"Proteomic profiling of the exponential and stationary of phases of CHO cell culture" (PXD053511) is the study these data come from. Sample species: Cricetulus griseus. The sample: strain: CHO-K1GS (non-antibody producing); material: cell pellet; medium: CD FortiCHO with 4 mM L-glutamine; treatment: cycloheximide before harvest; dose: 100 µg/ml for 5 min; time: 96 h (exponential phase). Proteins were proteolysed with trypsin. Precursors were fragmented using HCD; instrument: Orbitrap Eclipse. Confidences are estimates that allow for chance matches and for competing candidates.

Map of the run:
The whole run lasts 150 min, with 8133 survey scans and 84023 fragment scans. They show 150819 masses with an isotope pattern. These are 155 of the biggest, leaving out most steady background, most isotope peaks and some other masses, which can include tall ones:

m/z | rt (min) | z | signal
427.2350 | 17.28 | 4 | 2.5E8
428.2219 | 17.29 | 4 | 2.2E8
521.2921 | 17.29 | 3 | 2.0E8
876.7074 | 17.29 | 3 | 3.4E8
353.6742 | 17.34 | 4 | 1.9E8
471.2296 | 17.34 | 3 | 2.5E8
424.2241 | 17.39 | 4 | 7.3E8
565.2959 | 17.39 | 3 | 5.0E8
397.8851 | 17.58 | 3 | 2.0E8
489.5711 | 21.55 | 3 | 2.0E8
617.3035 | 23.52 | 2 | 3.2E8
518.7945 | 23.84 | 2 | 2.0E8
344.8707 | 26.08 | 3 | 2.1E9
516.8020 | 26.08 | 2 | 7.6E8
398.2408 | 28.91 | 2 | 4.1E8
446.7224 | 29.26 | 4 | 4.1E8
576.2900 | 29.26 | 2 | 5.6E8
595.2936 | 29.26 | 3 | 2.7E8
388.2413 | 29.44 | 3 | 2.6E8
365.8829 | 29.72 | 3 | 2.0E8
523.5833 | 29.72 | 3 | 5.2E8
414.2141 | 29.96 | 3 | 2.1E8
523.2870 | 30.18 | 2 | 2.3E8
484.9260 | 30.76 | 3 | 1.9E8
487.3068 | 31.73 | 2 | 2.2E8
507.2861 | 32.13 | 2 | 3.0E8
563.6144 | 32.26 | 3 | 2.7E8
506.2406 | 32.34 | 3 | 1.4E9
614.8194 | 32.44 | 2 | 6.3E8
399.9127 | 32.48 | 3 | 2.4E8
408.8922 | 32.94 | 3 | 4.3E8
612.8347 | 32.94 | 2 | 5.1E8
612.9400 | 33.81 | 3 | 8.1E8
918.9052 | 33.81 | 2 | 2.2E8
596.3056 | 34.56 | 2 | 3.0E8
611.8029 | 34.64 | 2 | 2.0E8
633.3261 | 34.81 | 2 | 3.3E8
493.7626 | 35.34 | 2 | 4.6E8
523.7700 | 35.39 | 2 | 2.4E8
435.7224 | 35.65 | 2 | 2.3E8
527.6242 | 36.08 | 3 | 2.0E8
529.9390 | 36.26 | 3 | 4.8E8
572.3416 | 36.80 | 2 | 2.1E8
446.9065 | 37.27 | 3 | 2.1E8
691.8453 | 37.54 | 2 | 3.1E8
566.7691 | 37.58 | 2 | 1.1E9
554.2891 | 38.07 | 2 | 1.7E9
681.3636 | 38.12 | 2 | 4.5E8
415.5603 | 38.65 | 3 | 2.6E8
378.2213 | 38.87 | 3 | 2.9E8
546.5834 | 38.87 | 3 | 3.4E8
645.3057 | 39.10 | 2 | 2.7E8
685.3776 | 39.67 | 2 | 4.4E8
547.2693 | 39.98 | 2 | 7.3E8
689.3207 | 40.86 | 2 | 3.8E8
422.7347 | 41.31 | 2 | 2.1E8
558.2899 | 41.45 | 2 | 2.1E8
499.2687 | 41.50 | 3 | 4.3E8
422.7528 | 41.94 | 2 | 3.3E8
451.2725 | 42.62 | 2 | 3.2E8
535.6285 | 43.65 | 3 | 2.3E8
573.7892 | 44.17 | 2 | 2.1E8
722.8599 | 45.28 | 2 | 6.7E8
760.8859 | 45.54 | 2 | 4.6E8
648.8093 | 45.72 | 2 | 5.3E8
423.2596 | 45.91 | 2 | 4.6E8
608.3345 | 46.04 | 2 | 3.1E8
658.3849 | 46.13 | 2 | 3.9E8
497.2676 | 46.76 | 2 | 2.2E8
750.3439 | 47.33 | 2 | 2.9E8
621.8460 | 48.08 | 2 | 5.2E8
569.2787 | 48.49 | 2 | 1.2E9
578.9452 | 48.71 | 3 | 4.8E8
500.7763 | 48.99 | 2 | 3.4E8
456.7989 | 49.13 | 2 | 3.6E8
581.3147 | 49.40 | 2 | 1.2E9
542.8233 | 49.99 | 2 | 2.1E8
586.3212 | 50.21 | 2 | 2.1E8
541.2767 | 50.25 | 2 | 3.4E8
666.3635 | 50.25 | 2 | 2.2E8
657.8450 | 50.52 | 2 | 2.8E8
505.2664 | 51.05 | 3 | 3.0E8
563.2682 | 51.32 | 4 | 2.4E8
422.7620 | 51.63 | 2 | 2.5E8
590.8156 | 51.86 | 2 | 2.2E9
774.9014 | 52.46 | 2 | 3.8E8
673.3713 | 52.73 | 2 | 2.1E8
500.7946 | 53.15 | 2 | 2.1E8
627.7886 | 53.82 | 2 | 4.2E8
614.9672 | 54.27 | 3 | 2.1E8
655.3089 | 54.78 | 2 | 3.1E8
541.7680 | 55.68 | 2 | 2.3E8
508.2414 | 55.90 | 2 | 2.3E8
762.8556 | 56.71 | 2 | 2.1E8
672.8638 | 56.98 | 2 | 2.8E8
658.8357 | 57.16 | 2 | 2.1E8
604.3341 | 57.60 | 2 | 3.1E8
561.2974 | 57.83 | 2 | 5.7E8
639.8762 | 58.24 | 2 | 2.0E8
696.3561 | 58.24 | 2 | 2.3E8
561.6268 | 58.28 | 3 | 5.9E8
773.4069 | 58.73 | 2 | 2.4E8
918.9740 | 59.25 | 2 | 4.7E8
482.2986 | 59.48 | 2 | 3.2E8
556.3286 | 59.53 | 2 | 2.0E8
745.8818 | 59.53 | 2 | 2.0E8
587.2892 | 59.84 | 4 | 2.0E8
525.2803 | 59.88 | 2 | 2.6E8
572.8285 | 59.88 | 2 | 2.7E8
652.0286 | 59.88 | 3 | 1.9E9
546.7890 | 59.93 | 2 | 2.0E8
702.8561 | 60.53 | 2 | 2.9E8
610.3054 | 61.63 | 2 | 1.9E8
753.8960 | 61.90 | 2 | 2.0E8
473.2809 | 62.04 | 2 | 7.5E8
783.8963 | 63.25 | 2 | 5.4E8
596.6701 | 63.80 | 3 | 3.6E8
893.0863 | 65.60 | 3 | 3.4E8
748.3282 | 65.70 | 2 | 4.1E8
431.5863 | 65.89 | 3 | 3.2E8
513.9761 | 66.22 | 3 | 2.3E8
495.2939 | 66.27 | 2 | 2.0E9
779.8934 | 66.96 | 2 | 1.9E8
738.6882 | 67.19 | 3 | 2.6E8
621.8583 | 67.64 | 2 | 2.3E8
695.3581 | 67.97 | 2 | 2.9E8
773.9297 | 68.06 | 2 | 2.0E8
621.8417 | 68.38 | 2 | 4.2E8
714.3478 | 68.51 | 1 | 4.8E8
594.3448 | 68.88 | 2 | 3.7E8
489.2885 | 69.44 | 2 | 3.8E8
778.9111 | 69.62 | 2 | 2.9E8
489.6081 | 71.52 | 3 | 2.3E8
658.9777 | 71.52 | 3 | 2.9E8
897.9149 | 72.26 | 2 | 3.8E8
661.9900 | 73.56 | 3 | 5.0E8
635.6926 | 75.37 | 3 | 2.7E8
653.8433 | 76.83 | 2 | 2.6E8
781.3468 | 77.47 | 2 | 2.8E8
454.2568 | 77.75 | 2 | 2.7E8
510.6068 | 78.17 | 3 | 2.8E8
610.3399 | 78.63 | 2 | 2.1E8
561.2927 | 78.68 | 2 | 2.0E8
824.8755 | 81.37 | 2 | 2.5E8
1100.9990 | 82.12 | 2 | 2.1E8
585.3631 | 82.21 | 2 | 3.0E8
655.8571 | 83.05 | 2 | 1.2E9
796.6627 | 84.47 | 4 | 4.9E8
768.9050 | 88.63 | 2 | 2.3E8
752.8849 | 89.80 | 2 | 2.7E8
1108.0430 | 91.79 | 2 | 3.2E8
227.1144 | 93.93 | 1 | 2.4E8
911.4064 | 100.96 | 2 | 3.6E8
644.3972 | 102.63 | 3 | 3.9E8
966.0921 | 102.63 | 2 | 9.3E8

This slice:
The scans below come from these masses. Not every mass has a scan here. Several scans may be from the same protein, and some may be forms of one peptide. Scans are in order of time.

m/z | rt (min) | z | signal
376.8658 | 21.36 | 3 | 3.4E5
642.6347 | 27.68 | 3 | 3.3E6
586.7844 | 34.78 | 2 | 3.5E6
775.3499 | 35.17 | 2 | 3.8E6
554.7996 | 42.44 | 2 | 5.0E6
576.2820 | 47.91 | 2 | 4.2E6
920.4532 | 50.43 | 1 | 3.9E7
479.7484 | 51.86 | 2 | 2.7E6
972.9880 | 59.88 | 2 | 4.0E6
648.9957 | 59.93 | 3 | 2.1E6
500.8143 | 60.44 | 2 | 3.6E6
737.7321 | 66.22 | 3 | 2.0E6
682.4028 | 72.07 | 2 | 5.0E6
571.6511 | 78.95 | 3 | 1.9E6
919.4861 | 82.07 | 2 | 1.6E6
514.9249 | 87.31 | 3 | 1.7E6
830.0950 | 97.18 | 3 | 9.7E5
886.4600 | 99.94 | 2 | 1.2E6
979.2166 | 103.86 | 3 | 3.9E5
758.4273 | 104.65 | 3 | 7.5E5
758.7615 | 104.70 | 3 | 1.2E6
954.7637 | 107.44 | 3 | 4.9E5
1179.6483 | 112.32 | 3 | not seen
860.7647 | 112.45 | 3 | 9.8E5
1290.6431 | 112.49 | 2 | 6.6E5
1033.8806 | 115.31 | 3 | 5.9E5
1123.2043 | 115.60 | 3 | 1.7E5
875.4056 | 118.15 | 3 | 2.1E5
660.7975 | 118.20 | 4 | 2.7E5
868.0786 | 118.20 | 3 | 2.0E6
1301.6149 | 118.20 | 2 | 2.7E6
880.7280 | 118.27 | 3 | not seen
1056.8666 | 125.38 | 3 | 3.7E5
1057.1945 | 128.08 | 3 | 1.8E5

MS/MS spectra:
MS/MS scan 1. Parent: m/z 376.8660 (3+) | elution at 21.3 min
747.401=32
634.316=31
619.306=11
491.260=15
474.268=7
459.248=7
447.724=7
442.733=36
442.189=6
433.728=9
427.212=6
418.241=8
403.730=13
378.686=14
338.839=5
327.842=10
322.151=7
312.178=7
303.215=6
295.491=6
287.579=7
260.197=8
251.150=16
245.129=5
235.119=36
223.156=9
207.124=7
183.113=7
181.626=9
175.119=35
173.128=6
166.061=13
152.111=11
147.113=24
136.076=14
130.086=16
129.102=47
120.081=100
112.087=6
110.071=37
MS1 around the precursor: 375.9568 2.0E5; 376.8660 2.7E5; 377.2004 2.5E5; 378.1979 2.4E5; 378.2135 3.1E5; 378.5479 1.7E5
Putative peptide: FPHLSEDRK
P(correct): 99%
Other candidates: none close
Fragment matches:
- imm(F), 120.08
- y1-H2O, 129.10
- imm(H), 110.07
- y7++, 442.73
- PH internal, 235.12
- y6, 747.40
- y5, 634.32
- y1, 147.11
- y1-NH3, 130.09
- HL internal, 251.15
- y8++, 491.26
- y2++, 152.11
- y8+++, 327.84
- HL-CO internal, 223.16
- y7-H2O++, 433.73
- y3, 418.24
- PH-CO internal, 207.12
- y7+++, 295.49
- y2, 303.22
- imm(R-NH3), 112.09
- b2, 245.13

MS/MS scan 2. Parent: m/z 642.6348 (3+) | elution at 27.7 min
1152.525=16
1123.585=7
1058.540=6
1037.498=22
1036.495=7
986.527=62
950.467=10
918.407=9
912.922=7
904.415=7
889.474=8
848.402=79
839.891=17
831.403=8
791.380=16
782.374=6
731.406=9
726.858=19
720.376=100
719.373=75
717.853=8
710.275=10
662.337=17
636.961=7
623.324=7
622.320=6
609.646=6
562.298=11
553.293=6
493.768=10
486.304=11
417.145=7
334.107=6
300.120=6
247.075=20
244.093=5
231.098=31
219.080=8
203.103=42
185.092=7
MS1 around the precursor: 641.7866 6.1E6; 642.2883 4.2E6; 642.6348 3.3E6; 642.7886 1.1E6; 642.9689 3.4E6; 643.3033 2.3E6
Putative peptide: TENEEAEHPSASGTPTLR
P(correct): 99%
Other candidates: none close
Fragment matches:
- y16++, 848.40
- y10, 986.53
- a2, 203.10
- b2, 231.10
- y14++, 726.86
- y13++, 662.34
- y16-NH3++, 839.89
- y15++, 791.38
- y4, 486.30
- y11++, 562.30
- y10++, 493.77
- y7, 731.41
- y14-H2O++, 717.85
- y9, 889.47
- PS internal, 185.09
- precursor-NH3+++, 636.96
- y11, 1123.59
- y17-NH3++, 904.42
- y17++, 912.92
- y15-H2O++, 782.37
- y11-H2O++, 553.29
- EN internal, 244.09
Likely co-fragmented peptide: MDSTEPPYSQK, 2+, precursor 641.79. Ions: b2 247.08, b3 334.11, y5 622.32, y6 719.37, y9 1036.50

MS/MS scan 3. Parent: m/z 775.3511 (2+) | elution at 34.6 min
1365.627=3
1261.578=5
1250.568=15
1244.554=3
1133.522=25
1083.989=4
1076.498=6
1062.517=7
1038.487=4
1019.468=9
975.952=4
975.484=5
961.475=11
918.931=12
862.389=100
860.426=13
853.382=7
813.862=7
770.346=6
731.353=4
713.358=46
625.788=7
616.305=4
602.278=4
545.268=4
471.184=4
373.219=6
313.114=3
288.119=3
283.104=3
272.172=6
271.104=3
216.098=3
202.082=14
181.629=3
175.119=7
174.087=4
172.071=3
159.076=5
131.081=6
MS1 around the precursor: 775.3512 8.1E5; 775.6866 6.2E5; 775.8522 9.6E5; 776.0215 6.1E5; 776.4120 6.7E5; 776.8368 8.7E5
Putative peptide: NSSQGDTFPAGDTPR
P(correct): 99%
Other candidates: none close
Fragment matches:
- y7, 713.36
- y11, 1133.52
- b2, 202.08
- y8, 860.43
- y9, 961.48
- y1, 175.12
- y3, 373.22
- y10, 1076.50
- y2, 272.17
- y12, 1261.58
- y5, 545.27
- a2, 174.09
- y6, 616.31
- SQ internal, 216.10
- y12-NH3, 1244.55
- b3-H2O, 271.10

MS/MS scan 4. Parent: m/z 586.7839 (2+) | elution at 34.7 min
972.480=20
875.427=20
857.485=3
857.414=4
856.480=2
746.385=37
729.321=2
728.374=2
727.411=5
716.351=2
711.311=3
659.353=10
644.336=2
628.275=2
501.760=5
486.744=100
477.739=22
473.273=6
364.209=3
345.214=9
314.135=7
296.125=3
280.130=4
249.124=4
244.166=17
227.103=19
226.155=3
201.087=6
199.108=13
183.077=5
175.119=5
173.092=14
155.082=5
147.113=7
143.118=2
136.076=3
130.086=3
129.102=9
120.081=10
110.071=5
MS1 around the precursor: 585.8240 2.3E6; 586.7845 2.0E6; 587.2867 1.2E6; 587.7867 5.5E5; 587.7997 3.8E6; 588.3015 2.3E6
Putative peptide: EAPESWQTPK
P(correct): 99%
Other candidates: none close
Fragment matches:
- y8++, 486.74
- y6, 746.39
- y8-H2O++, 477.74
- y8, 972.48
- y7, 875.43
- PE internal, 227.10
- y2, 244.17
- a2, 173.09
- TP internal, 199.11
- y5, 659.35
- y3, 345.21
- y1-H2O, 129.10
- y1, 147.11
- PES internal, 314.14
- b2, 201.09
- y4, 473.27
- b2-H2O, 183.08
- y7-H2O, 857.41
- b3-H2O, 280.13
- y2-H2O, 226.16
- y1-NH3, 130.09
- PES-H2O internal, 296.13
- PESWQT internal, 729.32
- y6-H2O, 728.37
- PESWQ internal, 628.28

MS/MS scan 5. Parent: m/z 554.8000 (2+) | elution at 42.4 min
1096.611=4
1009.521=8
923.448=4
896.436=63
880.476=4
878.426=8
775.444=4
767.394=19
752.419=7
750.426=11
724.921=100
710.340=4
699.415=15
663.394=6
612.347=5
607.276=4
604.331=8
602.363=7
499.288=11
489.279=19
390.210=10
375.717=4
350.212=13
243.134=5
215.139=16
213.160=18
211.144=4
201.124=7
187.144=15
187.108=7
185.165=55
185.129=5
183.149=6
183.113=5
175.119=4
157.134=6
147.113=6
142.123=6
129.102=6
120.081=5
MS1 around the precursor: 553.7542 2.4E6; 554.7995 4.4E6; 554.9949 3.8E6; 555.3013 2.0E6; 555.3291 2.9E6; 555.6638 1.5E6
Putative peptide: VIEYTNLEK
P(correct): 99%
Other candidates: none close
Fragment matches:
- y7, 896.44
- a2, 185.17
- y6, 767.39
- b2, 213.16
- y5, 604.33
- y8, 1009.52
- y7-H2O, 878.43
- y1-H2O, 129.10
- y1, 147.11
Likely co-fragmented peptide: LTPVRPAAASPIVSGAR, 3+, precursor 554.99. Ions: y1 175.12, b2 215.14, y4 390.21, y5 489.28, y6 602.36, y7 699.42, y12 1096.61

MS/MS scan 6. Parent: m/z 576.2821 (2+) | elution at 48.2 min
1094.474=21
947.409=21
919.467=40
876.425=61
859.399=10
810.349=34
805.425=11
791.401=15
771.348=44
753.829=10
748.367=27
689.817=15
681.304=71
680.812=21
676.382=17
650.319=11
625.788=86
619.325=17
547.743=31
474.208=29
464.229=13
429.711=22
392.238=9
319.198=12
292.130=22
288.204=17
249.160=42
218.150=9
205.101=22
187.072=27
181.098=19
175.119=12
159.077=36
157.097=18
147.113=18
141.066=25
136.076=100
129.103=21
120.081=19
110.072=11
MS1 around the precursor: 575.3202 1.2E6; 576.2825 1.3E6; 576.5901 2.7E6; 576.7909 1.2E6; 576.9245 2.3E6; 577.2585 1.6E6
Putative peptide: TMNEVITGMR
P(correct): 90%
Other candidates: none close
Fragment matches:
- y8, 919.47
- a2, 205.10
- y6, 676.38
- y4, 464.23
- y1, 175.12
- y7, 805.43
Likely co-fragmented peptide: GEYQGVFHC(cam)AMETAK, 3+, precursor 576.59. Ions: y1 147.11, b2 187.07, y2 218.15, y3 319.20, y6 650.32, y7 810.35, y8 947.41, y9 1094.47

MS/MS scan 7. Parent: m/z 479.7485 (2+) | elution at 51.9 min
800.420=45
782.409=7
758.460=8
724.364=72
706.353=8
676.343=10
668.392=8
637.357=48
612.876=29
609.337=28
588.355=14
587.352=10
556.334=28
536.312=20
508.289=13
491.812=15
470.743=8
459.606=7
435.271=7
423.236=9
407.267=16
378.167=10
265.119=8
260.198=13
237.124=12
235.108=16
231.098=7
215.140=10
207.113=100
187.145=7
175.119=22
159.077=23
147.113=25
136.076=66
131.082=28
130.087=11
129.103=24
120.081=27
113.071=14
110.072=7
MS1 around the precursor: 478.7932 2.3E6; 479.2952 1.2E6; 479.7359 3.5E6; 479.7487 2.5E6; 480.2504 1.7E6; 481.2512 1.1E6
Putative peptide: GTYTEFLK
P(correct): 99%
Other candidates: none close
Fragment matches:
- imm(Y), 136.08
- y5, 637.36
- y6, 800.42
- a2, 131.08
- imm(F), 120.08
- y1, 147.11
- y1-H2O, 129.10
- b2, 159.08
- y4, 536.31
- y3, 407.27
- y2, 260.20
- TY-CO internal, 237.12
- y1-NH3, 130.09
- TEF internal, 378.17
- precursor-H2O++, 470.74
- TY internal, 265.12
- y6-H2O, 782.41
- TE internal, 231.10

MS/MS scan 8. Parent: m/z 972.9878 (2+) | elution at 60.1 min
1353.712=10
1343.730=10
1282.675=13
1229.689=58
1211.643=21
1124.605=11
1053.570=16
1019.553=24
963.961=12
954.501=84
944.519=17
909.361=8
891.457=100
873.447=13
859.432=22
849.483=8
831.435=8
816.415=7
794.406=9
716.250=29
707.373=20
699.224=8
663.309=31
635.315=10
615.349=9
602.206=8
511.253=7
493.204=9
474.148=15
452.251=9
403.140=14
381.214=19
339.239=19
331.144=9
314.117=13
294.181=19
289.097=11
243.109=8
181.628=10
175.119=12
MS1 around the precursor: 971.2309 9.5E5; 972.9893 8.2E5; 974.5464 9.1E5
Putative peptide: IADYEAASAVPGVTAEQPR
P(correct): 90%
Other candidates: none close
Fragment matches:
- y9, 954.50
- y12, 1211.64
- y10, 1053.57
- y13, 1282.68
- y1, 175.12
- y11, 1124.61
- y14, 1353.71

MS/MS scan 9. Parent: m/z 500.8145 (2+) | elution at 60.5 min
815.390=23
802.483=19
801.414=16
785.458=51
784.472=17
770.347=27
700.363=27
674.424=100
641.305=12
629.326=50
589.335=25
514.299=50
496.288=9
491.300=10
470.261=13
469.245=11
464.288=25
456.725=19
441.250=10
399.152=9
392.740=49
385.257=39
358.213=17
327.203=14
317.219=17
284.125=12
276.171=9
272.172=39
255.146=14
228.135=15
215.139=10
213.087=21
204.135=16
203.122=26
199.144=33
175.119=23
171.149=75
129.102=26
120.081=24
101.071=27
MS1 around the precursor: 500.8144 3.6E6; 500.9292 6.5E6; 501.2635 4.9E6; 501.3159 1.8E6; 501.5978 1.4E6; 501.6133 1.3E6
Putative peptide: VVQPIFLGK
P(correct): 99%
Other candidates: none close
Fragment matches:
- y6, 674.42
- a2, 171.15
- y7-NH3, 785.46
- b2, 199.14
- imm(Q), 101.07
- y1-H2O, 129.10
- y4, 464.29
- imm(F), 120.08
- y7, 802.48
- y3, 317.22
- PIF internal, 358.21
- y2, 204.14
- b3, 327.20
Likely co-fragmented peptide: FKLEAPDADELPR, 3+, precursor 500.93. Ions: y1 175.12, y2 272.17, b2 276.17, y3 385.26, y4 514.30, b5 589.34, y5 629.33, y6 700.36, b7 801.41, y7 815.39

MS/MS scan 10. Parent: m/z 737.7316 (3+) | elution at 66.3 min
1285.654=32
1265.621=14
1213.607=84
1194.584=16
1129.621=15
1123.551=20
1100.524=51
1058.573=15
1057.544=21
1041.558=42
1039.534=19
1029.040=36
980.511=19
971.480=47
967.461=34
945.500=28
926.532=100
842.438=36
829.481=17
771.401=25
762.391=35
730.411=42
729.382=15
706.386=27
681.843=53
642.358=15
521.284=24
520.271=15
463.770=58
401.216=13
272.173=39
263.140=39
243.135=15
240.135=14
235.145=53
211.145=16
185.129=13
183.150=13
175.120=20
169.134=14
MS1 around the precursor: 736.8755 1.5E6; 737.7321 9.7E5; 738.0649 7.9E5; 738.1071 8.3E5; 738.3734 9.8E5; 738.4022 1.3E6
Putative peptide: LAQAHPSGPPTLDPVNDLQLK
P(correct): 90%
Other candidates: none close
Fragment matches:
- y8, 926.53
- y8++, 463.77
- y6, 730.41
- y9, 1041.56
- b8, 762.39
- b13, 1285.65
- b5, 521.28
- b11, 1057.54
- b11-H2O, 1039.53
- y7, 829.48
- b11-H2O++, 520.27
- b2, 185.13
Likely co-fragmented peptide: YVLEEAEQLEPR, 2+, precursor 738.37. Ions: y1 175.12, b2 263.14, y2 272.17, y3 401.22, y5 642.36, y6 771.40, y7 842.44, y8 971.48, y9 1100.52, y10 1213.61

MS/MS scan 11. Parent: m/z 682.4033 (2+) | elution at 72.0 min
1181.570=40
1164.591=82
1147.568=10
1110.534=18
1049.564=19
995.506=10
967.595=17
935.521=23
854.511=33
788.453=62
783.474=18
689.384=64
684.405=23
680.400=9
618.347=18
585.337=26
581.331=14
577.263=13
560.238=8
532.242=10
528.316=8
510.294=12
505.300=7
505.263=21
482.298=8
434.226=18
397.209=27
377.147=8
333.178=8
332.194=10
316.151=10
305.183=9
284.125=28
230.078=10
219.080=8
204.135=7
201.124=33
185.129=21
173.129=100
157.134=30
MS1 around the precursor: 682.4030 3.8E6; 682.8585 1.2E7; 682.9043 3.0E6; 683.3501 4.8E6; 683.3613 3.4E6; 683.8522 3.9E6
Putative peptide: PGELLAVVGPVGAGK
P(correct): 99%
Other candidates: none close
Fragment matches:
- y10, 854.51
- b3, 284.13
- b4, 397.21
- y7, 585.34
- y8, 684.41
- y9, 783.47
- y11, 967.60
- b6, 581.33
- b5, 510.29
- y4, 332.19
- b7, 680.40
- a5, 482.30
- y6, 528.32
- y2, 204.14

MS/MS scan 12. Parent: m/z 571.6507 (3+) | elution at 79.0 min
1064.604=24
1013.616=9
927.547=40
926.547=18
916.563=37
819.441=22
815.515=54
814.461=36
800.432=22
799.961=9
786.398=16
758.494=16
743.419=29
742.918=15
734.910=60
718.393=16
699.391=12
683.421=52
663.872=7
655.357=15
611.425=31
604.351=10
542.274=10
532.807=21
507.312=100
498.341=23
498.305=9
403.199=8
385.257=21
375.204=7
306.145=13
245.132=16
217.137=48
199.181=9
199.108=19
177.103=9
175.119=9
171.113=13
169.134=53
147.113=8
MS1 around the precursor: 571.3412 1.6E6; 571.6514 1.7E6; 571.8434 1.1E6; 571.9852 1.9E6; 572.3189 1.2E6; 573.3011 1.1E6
Putative peptide: LMAAYVHLMPALVQR
P(correct): 99%
Other candidates: none close
Fragment matches:
- y13++, 734.91
- y6, 683.42
- a2, 217.14
- y8, 927.55
- y7, 814.46
- y9, 1064.60
- y14++, 800.43
- y9++, 532.81
- b2, 245.13
- b7, 786.40
- y11-NH3++, 655.36
- AAY internal, 306.15
- y12++, 699.39
- y1, 175.12
- y4-NH3, 498.31
- y11++, 663.87
Likely co-fragmented peptide: GAPTGFILPIR, 2+, precursor 571.34. Ions: y3 385.26, y4 498.34, y5 611.43, y6 758.49, y7 815.52, y8 916.56, y9 1013.62

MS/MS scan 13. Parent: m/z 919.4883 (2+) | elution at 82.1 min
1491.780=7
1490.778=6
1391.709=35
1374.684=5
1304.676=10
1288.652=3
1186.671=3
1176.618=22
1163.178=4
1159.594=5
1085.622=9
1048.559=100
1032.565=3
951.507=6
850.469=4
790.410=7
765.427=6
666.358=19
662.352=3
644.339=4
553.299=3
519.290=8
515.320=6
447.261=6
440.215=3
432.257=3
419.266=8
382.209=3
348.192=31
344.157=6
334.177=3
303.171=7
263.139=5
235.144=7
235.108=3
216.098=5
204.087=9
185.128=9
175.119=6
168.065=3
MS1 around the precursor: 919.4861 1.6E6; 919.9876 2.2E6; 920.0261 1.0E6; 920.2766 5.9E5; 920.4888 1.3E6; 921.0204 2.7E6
Putative peptide: IAYVSQQPWVFSGTVR
P(correct): 99%
Other candidates: none close
Fragment matches:
- y9, 1048.56
- y12, 1391.71
- b3, 348.19
- y10, 1176.62
- y6, 666.36
- y11, 1304.68
- b2, 185.13
- a4, 419.27
- y5, 519.29
- b7, 790.41
- YV-CO internal, 235.14
- y13 M+1, 1491.78
- b4, 447.26
- y1, 175.12
- y7, 765.43
- SQQ internal, 344.16
- y13, 1490.78
- y8, 951.51
- SQ internal, 216.10
- y12-NH3, 1374.68
- y10-NH3, 1159.59
- YV internal, 263.14
- b6-H2O, 644.34
- b6, 662.35
- AY internal, 235.11
- y4, 432.26
- AYV internal, 334.18

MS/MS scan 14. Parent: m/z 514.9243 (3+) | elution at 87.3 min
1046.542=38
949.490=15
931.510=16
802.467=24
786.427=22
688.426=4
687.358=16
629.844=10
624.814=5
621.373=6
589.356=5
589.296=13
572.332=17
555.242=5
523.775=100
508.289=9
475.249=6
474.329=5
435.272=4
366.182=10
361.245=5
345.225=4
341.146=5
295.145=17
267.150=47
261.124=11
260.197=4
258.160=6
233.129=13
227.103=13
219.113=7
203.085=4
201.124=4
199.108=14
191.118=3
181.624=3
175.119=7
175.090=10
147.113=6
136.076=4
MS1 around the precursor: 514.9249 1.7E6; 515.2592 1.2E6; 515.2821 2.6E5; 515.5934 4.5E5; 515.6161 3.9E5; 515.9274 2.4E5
Putative peptide: FFAMPYVDHFIR
P(correct): 99%
Other candidates: none close
Fragment matches:
- y8++, 523.78
- a2, 267.15
- y8, 1046.54
- y6, 786.43
- b2, 295.15
- y4, 572.33
- y5, 687.36
- y7, 949.49
- PY-CO internal, 233.13
- y9++, 589.30
- PY internal, 261.12
- b3, 366.18
- AM-CO internal, 175.09
- FA internal, 219.11
- y1, 175.12
- y7++, 475.25
- y10++, 624.81
- imm(Y), 136.08
- y3, 435.27
- AM internal, 203.09
- FA-CO internal, 191.12

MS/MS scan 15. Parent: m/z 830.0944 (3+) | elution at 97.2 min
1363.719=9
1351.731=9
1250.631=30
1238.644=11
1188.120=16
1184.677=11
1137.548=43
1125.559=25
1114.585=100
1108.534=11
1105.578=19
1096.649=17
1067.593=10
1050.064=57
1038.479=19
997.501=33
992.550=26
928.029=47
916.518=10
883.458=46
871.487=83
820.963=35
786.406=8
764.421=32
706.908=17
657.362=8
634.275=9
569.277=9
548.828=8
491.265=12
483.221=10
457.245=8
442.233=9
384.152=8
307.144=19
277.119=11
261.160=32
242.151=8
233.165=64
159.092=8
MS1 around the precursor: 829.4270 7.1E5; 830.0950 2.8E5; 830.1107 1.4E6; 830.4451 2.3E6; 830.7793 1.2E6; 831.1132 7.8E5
Putative peptide: LKEYDEPYVLLQNPESLFYK
P(correct): 90%
Other candidates: none close
Fragment matches:
- y7, 883.46
- b9, 1137.55
- y8, 997.50
- b10, 1250.63
- y9, 1125.56
- b8, 1038.48
- y10, 1238.64
- y9-NH3, 1108.53
- b9++, 569.28
- y11, 1351.73
- y7++, 442.23
- b11, 1363.72
- y6, 786.41
- y5, 657.36
- y3, 457.25

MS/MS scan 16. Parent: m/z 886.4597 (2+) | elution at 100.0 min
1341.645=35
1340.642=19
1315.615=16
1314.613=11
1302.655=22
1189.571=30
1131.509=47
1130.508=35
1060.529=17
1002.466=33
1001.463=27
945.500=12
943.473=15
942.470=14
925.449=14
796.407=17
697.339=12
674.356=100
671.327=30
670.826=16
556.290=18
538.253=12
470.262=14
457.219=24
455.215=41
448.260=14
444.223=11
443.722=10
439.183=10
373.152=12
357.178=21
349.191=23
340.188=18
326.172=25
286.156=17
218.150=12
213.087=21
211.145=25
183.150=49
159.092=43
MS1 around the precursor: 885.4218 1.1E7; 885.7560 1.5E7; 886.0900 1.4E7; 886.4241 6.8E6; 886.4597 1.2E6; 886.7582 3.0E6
Putative peptide: DLQLLEDGDLTVIGDR
P(correct): 90%
Other candidates: none close
Fragment matches:
- y11, 1189.57
- y12, 1302.66
- b3, 357.18
- y10, 1060.53
- b4, 470.26
- y9, 945.50
Likely co-fragmented peptide: VWGNVGTVEWADPIEDPDPEVMAK, 3+, precursor 885.42. Ions: y2 218.15, b2 286.16, y3 349.19, y4 448.26, b4 457.22, b5 556.29, y6 674.36, b9 942.47, y9 1001.46, y10 1130.51, b12 1314.61, y12 1340.64

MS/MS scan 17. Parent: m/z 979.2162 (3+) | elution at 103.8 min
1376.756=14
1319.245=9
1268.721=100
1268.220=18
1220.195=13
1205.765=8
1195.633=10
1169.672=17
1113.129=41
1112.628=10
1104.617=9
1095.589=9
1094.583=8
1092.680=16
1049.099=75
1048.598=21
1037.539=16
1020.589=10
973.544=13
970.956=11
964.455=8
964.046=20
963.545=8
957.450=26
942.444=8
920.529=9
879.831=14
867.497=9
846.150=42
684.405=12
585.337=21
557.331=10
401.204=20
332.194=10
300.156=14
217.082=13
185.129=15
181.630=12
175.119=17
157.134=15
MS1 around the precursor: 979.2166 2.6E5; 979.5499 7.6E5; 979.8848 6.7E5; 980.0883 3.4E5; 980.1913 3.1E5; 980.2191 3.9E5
Compared with scan 11, this peptide measures about 1571.83 Da heavier. Shared peaks include that scan's y4, y7 and y8.
Putative peptide: ALDTPTLQGLSFTARPGELLAVVGPVGAGK
P(correct): 90%
Other candidates: none close
Fragment matches:
- y22++, 1048.60
- y7, 585.34
- b4, 401.20
- y26++, 1268.22
- b2, 185.13
- a2, 157.13
- b3, 300.16
- precursor-NH3+++, 973.54
- y8, 684.41
- y4, 332.19
- y23++, 1112.63
- y20++, 963.55
Likely co-fragmented peptide: IPSLLNTQPMLQLEYTATDLHPEALK, 3+, precursor 979.52. Ions: y5 557.33, b8 867.50, y10 1094.58, b10 1095.59, y11 1195.63

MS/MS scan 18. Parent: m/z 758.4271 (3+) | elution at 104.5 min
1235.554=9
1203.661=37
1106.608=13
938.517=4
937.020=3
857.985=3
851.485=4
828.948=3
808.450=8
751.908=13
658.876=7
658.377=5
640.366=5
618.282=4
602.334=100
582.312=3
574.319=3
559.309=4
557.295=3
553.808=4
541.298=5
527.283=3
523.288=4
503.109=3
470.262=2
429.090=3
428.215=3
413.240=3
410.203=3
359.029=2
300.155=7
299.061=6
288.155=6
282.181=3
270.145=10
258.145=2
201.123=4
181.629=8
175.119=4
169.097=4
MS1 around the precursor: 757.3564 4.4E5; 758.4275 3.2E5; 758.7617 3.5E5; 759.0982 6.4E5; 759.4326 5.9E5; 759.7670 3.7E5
Putative peptide: SSLLSAVLGELPPASGLVNVHGR
P(correct): 99%
Other candidates: none close
Fragment matches:
- y12++, 602.33
- y12, 1203.66
- y11, 1106.61
- y15++, 751.91
- b3-H2O, 270.15
- y16++, 808.45
- y13++, 658.88
- LGE internal, 300.16
- b3, 288.16
- b6-H2O, 541.30
- b7-H2O, 640.37
- b7, 658.38
- y1, 175.12
- PA internal, 169.10
- y9, 938.52
- y8, 851.49
- y11++, 553.81
- PPASGL internal, 523.29
- b6, 559.31
- SL internal, 201.12
- y19++, 937.02
- y17++, 857.99
- PPASG internal, 410.20
- y5, 582.31
- LGEL internal, 413.24
- SAV internal, 258.15
- b5-H2O, 470.26

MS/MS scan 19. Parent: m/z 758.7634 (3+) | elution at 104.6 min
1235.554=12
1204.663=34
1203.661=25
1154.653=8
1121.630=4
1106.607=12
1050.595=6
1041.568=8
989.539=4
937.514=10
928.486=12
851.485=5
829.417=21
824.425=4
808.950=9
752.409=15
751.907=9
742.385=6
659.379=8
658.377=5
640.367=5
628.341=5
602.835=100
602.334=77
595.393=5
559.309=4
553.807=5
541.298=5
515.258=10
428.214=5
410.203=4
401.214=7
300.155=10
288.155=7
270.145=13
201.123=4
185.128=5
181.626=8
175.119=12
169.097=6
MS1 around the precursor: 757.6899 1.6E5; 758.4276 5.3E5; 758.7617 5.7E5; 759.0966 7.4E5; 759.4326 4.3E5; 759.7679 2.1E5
Putative peptide: SSLLSAVLGELPPASGLVNVHGR at M+1
P(correct): 90%
Other candidates: none close
Fragment matches:
- y12++ M+1, 602.84
- y12++, 602.33
- y12 M+1, 1204.66
- y12, 1203.66
- y15++ M+1, 752.41
- b3-H2O, 270.15
- y11, 1106.61
- y1, 175.12
- LGE internal, 300.16
- y15++, 751.91
- b22-NH3++, 1041.57
- b7 M+1, 659.38
- b3, 288.16
- PA internal, 169.10
- b6-H2O, 541.30
- y11++, 553.81
- b7, 658.38
- b7-H2O, 640.37
- y8, 851.49
- PPASG internal, 410.20
- b6, 559.31
- SL internal, 201.12

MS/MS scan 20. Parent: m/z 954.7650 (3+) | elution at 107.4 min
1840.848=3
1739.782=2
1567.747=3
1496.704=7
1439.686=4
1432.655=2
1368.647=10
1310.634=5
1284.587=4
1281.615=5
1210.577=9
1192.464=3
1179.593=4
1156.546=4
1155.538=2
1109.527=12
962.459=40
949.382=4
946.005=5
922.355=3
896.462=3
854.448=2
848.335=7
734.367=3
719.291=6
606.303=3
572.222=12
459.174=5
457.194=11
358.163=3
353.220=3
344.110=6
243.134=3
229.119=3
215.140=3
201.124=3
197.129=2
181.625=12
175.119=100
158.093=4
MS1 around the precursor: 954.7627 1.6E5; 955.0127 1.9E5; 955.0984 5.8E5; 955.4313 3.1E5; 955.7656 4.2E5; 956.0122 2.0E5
Putative peptide: unknown

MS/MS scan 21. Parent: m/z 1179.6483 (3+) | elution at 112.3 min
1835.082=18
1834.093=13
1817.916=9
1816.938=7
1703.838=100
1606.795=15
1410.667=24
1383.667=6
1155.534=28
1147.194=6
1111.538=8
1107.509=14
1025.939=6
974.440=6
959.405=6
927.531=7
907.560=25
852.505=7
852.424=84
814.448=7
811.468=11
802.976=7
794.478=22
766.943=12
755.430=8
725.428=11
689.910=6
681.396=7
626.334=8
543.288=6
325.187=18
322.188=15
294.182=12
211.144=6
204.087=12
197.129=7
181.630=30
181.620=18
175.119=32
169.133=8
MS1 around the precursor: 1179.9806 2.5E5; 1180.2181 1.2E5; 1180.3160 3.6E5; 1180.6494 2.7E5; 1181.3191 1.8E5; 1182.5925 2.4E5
Putative peptide: IPVKVEQIPVQFATAVLPPVPANSFQLESDFR
P(correct): 90%
Other candidates: none close
Fragment matches:
- y15, 1703.84
- y15++, 852.42
- y1, 175.12
- b8, 907.56
- y12, 1410.67
- b7, 794.48
- PVQ internal, 325.19
- b17 M+1, 1835.08
- y2, 322.19
- y14, 1606.80
- b17, 1834.09
- PPV internal, 294.18
- b14-H2O++, 766.94
- b13++, 725.43
- b15++, 811.47
- PV-CO internal, 169.13
- y16, 1816.94
- b12-NH3++, 681.40
- PV internal, 197.13
- b12++, 689.91
- b2, 211.14

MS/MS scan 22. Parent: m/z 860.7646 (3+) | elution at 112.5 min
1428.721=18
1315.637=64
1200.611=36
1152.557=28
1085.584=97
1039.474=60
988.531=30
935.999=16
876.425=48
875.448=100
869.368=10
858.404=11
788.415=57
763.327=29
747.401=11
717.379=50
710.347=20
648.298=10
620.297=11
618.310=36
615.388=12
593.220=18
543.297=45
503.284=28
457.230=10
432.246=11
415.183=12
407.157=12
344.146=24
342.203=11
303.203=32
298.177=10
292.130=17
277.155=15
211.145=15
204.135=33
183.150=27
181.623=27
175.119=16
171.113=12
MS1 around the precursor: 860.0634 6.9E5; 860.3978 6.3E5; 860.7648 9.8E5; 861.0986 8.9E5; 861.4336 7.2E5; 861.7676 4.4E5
Putative peptide: AVYQDADIYLLDDPLSAVDAEVGK
P(correct): 99%
Other candidates: none close
Fragment matches:
- y9, 875.45
- y11, 1085.58
- y13, 1315.64
- b9, 1039.47
- y8, 788.42
- y7, 717.38
- y11++, 543.30
- y6, 618.31
- y12, 1200.61
- y2, 204.14
- y3, 303.20
- y10, 988.53
- b7, 763.33
- y5, 503.28
- b10, 1152.56
- PL-CO internal, 183.15
- LDD internal, 344.15
- y14, 1428.72
- YQ internal, 292.13
- PL internal, 211.15
- IY internal, 277.16
- b2, 171.11
- DADI internal, 415.18
- YQD internal, 407.16
- b8-H2O, 858.40
- y4, 432.25
- LLD internal, 342.20
- LLDD internal, 457.23
- b6, 648.30
- PLS internal, 298.18

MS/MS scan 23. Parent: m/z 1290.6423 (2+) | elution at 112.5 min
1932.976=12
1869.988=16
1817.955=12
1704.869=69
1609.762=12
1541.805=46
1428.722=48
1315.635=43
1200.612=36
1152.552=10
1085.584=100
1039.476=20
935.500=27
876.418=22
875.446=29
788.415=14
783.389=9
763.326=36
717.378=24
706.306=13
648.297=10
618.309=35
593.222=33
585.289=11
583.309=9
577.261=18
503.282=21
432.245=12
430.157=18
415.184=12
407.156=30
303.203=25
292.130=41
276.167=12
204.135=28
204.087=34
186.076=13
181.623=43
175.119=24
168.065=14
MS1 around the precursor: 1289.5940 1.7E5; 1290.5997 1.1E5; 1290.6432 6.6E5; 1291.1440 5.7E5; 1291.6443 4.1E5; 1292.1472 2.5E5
Same neutral mass as scan 22, at another charge and at about the same time. Shared peaks include that scan's y6, y7, y8, y9, y11, y12, y13 and y14.
Putative peptide: AVYQDADIYLLDDPLSAVDAEVGK
P(correct): 99%
Other candidates: none close
Fragment matches:
- y11, 1085.58
- y16, 1704.87
- y14, 1428.72
- y15, 1541.81
- y13, 1315.64
- YQ internal, 292.13
- y12, 1200.61
- b7, 763.33
- y6, 618.31
- YQD internal, 407.16
- y9, 875.45
- y2, 204.14
- y3, 303.20
- y7, 717.38
- y5, 503.28
- b9, 1039.48
- b5, 577.26
- QDAD internal, 430.16
- y8, 788.42
- DADI internal, 415.18
- y17, 1817.96
- y4, 432.25
- y18, 1932.98
- b6, 648.30
- b10, 1152.55
- PLSAVD internal, 583.31

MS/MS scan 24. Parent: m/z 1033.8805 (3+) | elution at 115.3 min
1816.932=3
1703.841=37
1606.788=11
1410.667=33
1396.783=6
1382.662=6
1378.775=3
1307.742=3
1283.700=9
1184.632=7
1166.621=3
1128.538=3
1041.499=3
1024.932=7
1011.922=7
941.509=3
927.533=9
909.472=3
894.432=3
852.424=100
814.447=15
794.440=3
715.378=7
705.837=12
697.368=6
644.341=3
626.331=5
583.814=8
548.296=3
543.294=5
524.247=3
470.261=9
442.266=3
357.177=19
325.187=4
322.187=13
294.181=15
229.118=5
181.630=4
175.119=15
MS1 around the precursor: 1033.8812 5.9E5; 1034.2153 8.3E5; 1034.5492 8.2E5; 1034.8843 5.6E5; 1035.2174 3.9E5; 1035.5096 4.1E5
Against scan 21, the neutral mass is about 437.30 Da lighter. Recurring here: that scan's y1, y2, y12, y14, y15, y15++ and y16. Shifted by that mass: scan 21's b7 to 357.18 (b3 here), b8 to 470.26 (b4 here), b17 to 1396.78 (b13 here).
Putative peptide: VEQIPVQFATAVLPPVPANSFQLESDFR
P(correct): 99%
Other candidates: none close
Fragment matches:
- y15++, 852.42
- y15, 1703.84
- y12, 1410.67
- b3, 357.18
- y1, 175.12
- PPV internal, 294.18
- y2, 322.19
- y12++, 705.84
- y14, 1606.79
- b4, 470.26
- b12, 1283.70
- b11, 1184.63
- b13, 1396.78
- b2, 229.12
- PVQFA internal, 543.29
- PVQ internal, 325.19
- a4, 442.27
- b7, 794.44
- b11-H2O, 1166.62
- y16, 1816.93
- b8, 941.51
- y4, 524.25
- b13-H2O, 1378.78
- y9, 1128.54
- y7, 894.43
- PVQFAT internal, 644.34
- y8, 1041.50

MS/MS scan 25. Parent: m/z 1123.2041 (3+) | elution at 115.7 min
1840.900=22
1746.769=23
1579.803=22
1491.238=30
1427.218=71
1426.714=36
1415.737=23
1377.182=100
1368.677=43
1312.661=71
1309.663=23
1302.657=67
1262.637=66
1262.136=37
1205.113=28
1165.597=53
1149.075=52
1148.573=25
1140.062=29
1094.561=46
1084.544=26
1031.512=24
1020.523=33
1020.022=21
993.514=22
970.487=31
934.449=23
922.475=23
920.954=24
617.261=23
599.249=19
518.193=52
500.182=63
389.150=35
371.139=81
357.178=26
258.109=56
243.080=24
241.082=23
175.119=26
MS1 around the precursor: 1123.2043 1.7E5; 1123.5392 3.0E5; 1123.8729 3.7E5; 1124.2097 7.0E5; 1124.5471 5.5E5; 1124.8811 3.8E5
Putative peptide: LGALEEPDVTGQLADLPDYYSWGEELTETR
P(correct): 60%
Other candidates: none close
Fragment matches:
- y1, 175.12
- y8, 934.45
Likely co-fragmented peptide: EMQEVETNLQEVVFDYLHATAYQNTALGR, 3+, precursor 1123.88. Ions: b3 389.15, b4 518.19, b5 617.26, y8 922.48, y9 993.51, y10 1094.56, y11 1165.60, y12 1302.66, y13 1415.74, y16 1840.90

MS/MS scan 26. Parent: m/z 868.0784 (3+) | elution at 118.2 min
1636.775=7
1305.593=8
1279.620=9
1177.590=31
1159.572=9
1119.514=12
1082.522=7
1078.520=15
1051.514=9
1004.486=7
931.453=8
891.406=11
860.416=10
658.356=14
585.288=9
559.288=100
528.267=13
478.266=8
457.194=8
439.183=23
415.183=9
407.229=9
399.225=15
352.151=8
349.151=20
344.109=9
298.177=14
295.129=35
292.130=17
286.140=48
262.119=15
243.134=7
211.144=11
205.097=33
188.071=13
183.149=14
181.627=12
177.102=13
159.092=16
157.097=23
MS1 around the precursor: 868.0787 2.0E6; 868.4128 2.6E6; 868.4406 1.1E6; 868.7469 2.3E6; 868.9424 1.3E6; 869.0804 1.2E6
Putative peptide: GVEIEGPLSAETNWDIAHMISGFE
P(correct): 99%
Other candidates: none close
Fragment matches:
- b3, 286.14
- y2, 295.13
- y4, 439.18
- b2, 157.10
- SGF internal, 292.13
- imm(W), 159.09
- b4, 399.23
- PLS internal, 298.18
- b5, 528.27
- y10, 1119.51
- y8, 891.41
- b13-H2O, 1279.62
- b6, 585.29
- y3, 352.15
- y11, 1305.59
- y9, 1004.49

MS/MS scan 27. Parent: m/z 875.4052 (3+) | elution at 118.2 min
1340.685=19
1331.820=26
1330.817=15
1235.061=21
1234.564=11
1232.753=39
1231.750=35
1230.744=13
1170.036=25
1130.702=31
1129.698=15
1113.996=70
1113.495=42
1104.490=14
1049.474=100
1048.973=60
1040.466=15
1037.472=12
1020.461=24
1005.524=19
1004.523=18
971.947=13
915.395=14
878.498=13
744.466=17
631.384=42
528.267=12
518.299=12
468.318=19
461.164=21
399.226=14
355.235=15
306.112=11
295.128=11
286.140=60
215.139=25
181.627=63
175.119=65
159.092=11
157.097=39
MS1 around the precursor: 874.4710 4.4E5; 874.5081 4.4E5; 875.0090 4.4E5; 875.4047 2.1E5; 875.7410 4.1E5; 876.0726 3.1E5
Putative peptide: GVEIEGPLSAETNWDIAHMISGFE with a sodium ion in place of a proton (+21.982 Da); the site is not settled
P(correct): 40%
Other candidates: none close
Fragment matches:
- y19++ M+1, 1049.47
- y20++ M+1, 1114.00
- b3, 286.14
- y19++, 1048.97
- y20++, 1113.50
- b2, 157.10
- y21++, 1170.04
- y18++, 1020.46
- y22++ M+1, 1235.06
- y19-NH3++, 1040.47
- b4, 399.23
- y20-H2O++, 1104.49
- y16++, 915.40
- b5, 528.27
- y22++, 1234.56
- y2, 295.13
- imm(W), 159.09

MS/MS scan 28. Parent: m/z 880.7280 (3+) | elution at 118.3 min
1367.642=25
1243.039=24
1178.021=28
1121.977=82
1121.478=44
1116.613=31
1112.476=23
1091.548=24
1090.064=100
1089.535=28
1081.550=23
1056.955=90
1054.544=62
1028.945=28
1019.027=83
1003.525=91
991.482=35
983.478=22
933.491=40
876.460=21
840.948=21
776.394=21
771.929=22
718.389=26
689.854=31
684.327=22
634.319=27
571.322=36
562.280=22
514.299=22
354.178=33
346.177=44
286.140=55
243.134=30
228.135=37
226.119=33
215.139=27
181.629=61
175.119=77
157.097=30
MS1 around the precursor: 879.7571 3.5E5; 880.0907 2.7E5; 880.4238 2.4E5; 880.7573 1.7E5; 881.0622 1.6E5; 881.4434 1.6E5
Putative peptide: GVEIEGPLSAETNWDIAHMISGFE with a calcium ion in place of two protons (+37.947 Da); the site is not settled
P(correct): 40%
Other candidates: none close
Fragment matches:
- y19++, 1056.96
- y20++ M+1, 1121.98
- b3, 286.14
- y20++, 1121.48
- b2, 157.10
- y21++, 1178.02
- y20-H2O++, 1112.48

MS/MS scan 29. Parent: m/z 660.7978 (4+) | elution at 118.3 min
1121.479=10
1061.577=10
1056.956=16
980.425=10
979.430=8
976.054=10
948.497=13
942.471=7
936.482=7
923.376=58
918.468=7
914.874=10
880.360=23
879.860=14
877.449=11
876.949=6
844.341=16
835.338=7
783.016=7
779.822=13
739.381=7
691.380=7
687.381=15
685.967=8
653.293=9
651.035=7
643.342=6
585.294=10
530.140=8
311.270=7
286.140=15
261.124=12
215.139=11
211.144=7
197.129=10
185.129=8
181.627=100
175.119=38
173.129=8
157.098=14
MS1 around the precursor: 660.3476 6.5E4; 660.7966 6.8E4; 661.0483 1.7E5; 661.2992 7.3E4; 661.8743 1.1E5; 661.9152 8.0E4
Putative peptide: GVEIEGPLSAETNWDIAHMISGFE and a calcium ion in place of two protons (+37.947 Da), position not fixed by the fragments
P(correct): 40%
Other candidates: none close
Fragment matches:
- y16++, 923.38
- y15++ M+1, 880.36
- y14++, 844.34
- y19++, 1056.96
- b3, 286.14
- b2, 157.10
- y15++, 879.86
- y13++, 779.82
- b6, 585.29
- y20++, 1121.48
- b18++, 979.43
- y14-H2O++, 835.34

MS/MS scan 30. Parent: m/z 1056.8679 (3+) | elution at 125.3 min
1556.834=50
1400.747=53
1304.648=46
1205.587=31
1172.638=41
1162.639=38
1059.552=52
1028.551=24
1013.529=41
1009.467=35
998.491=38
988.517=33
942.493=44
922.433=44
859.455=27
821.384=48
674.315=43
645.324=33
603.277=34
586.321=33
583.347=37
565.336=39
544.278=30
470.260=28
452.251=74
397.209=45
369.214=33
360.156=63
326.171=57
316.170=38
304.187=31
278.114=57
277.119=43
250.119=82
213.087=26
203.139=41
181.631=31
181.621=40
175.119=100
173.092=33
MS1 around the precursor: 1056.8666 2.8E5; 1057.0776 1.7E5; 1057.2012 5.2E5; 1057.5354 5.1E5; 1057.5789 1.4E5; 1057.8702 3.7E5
Putative peptide: NYPDIAFTSPVVTNTSNGQPSALTIFETAL
P(correct): 90%
Other candidates: none close
Fragment matches:
- a2, 250.12
- PDI internal, 326.17
- b2, 278.11
- b7, 821.38
- b12, 1304.65
- PDIA internal, 397.21
- b8, 922.43
- b6, 674.32
- y2, 203.14
- y11, 1162.64
- PSALTI internal, 583.35
- b9, 1009.47
- b5, 603.28
- PSAL internal, 369.21
- PDIAFT internal, 645.32
- y3, 304.19
- b11, 1205.59
- PDIAF internal, 544.28
- PSALT internal, 470.26

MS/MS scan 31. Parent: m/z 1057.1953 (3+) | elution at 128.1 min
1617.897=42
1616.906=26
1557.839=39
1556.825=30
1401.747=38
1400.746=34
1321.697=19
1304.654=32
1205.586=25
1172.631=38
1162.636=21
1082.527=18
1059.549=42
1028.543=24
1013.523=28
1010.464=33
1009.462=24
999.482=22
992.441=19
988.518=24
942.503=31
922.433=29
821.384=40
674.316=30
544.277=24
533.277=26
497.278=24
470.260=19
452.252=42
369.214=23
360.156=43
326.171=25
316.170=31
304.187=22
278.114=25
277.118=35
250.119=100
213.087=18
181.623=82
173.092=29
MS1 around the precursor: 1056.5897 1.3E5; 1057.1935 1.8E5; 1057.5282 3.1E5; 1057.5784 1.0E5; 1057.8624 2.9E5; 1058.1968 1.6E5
Compared with scan 30, this peptide measures about 0.98 Da heavier. Recurring here: scan 30's b6, b7, b8, b9, b11, b12, y3 and y11.
Putative peptide: NYPDIAFTSPVVTNTSN(deam)GQPSALTIFETAL
P(correct): 70%
Other candidates: NYPDIAFTSPVVTN(deam)TSNGQPSALTIFETAL, probability 15%
Fragment matches (best match):
- a2, 250.12
- b7, 821.38
- b12, 1304.65
- b6, 674.32
- b8, 922.43
- b2, 278.11
- PDI internal, 326.17
- b11, 1205.59
- b9, 1009.46
- PDIAF internal, 544.28
- PSAL internal, 369.21
- y3, 304.19
- y11, 1162.64
- PSALT internal, 470.26
- b9-NH3, 992.44

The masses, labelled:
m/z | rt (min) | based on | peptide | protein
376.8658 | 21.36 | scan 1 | FPHLSEDRK | Mrpl47
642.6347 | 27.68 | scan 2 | TENEEAEHPSASGTPTLR | Abcc4
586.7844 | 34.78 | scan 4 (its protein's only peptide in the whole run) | EAPESWQTPK | Aurkaip1 (rests on one peptide)
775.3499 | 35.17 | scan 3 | NSSQGDTFPAGDTPR | Rpap3
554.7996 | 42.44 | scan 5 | VIEYTNLEK | Abcc4
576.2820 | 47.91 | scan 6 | TMNEVITGMR | Abcc4
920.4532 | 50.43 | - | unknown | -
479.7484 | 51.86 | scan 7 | GTYTEFLK | Abcc4
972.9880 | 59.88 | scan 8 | IADYEAASAVPGVTAEQPR | Timm10b
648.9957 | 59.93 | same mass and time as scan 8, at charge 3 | IADYEAASAVPGVTAEQPR | Timm10b
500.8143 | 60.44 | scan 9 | VVQPIFLGK | Abcc4
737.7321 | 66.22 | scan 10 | LAQAHPSGPPTLDPVNDLQLK | Superkiller complex protein 2 (G3HZD7)
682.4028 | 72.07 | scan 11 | PGELLAVVGPVGAGK | Abcc4
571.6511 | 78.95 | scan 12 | LMAAYVHLMPALVQR | Timm10b
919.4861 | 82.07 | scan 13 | IAYVSQQPWVFSGTVR | Abcc4
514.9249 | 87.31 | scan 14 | FFAMPYVDHFIR | Mrpl47
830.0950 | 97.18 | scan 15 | LKEYDEPYVLLQNPESLFYK | Abcc4
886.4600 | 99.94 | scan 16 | DLQLLEDGDLTVIGDR | Abcc4
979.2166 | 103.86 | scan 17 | ALDTPTLQGLSFTARPGELLAVVGPVGAGK | Abcc4
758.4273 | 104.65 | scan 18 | SSLLSAVLGELPPASGLVNVHGR | Abcc4
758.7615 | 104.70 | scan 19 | SSLLSAVLGELPPASGLVNVHGR at M+1 | Abcc4
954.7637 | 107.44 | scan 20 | unknown | -
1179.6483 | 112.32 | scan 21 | IPVKVEQIPVQFATAVLPPVPANSFQLESDFR | Rpap3
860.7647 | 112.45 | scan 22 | AVYQDADIYLLDDPLSAVDAEVGK | Abcc4
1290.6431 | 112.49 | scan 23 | AVYQDADIYLLDDPLSAVDAEVGK | Abcc4
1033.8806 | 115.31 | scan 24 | VEQIPVQFATAVLPPVPANSFQLESDFR | Rpap3
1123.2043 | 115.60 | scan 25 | LGALEEPDVTGQLADLPDYYSWGEELTETR (uncertain) | Superkiller complex protein 2 (G3HZD7), if the peptide is right
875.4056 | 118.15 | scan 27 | GVEIEGPLSAETNWDIAHMISGFE plus a sodium ion in place of a proton (+21.982 Da), site not determined (only a guess) | Psmb4, if the peptide is right
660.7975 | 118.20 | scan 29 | GVEIEGPLSAETNWDIAHMISGFE, carrying a calcium ion in place of two protons (+37.947 Da) at an undetermined site (only a guess) | Psmb4, if the peptide is right
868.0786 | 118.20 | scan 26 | GVEIEGPLSAETNWDIAHMISGFE | Psmb4
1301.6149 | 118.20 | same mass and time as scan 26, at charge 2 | GVEIEGPLSAETNWDIAHMISGFE | Psmb4
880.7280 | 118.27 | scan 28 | GVEIEGPLSAETNWDIAHMISGFE, carrying a calcium ion in place of two protons (+37.947 Da) at an undetermined site (only a guess) | Psmb4, if the peptide is right
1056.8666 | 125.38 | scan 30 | NYPDIAFTSPVVTNTSNGQPSALTIFETAL | Abcc4
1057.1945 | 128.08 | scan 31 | NYPDIAFTSPVVTNTSN(deam)GQPSALTIFETAL (uncertain) | Abcc4

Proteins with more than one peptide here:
- Scans 1 and 14: 2 peptides of Large ribosomal subunit protein uL29m (Mrpl47, A0A061IPD4). These scans cover residues 199-210 and 238-246 of its 250 residues.
- Scans 2, 5, 6, 7, 9, 11, 13, 15, 16, 17, 18, 19, 22, 23, 30 and 31: 13 peptides of Multidrug resistance-associated protein 4 (Abcc4, A0A9J7J5H4). These scans cover residues 107-115, 275-284, 422-490, 516-531, 548-571, 615-622, 633-650, 1013-1021, 1252-1271 and 1296-1325 of its 1325 residues.
- Scans 3, 21 and 24: 3 peptides of RNA polymerase II-associated protein 3 (Rpap3, A0A061IKA8). These scans cover residues 475-489 and 522-553 of its 661 residues.
- Scans 8 and 12: 2 peptides of Mitochondrial import inner membrane translocase subunit (Timm10b, G3IDF3). These scans cover residues 60-74 and 76-94 of its 100 residues.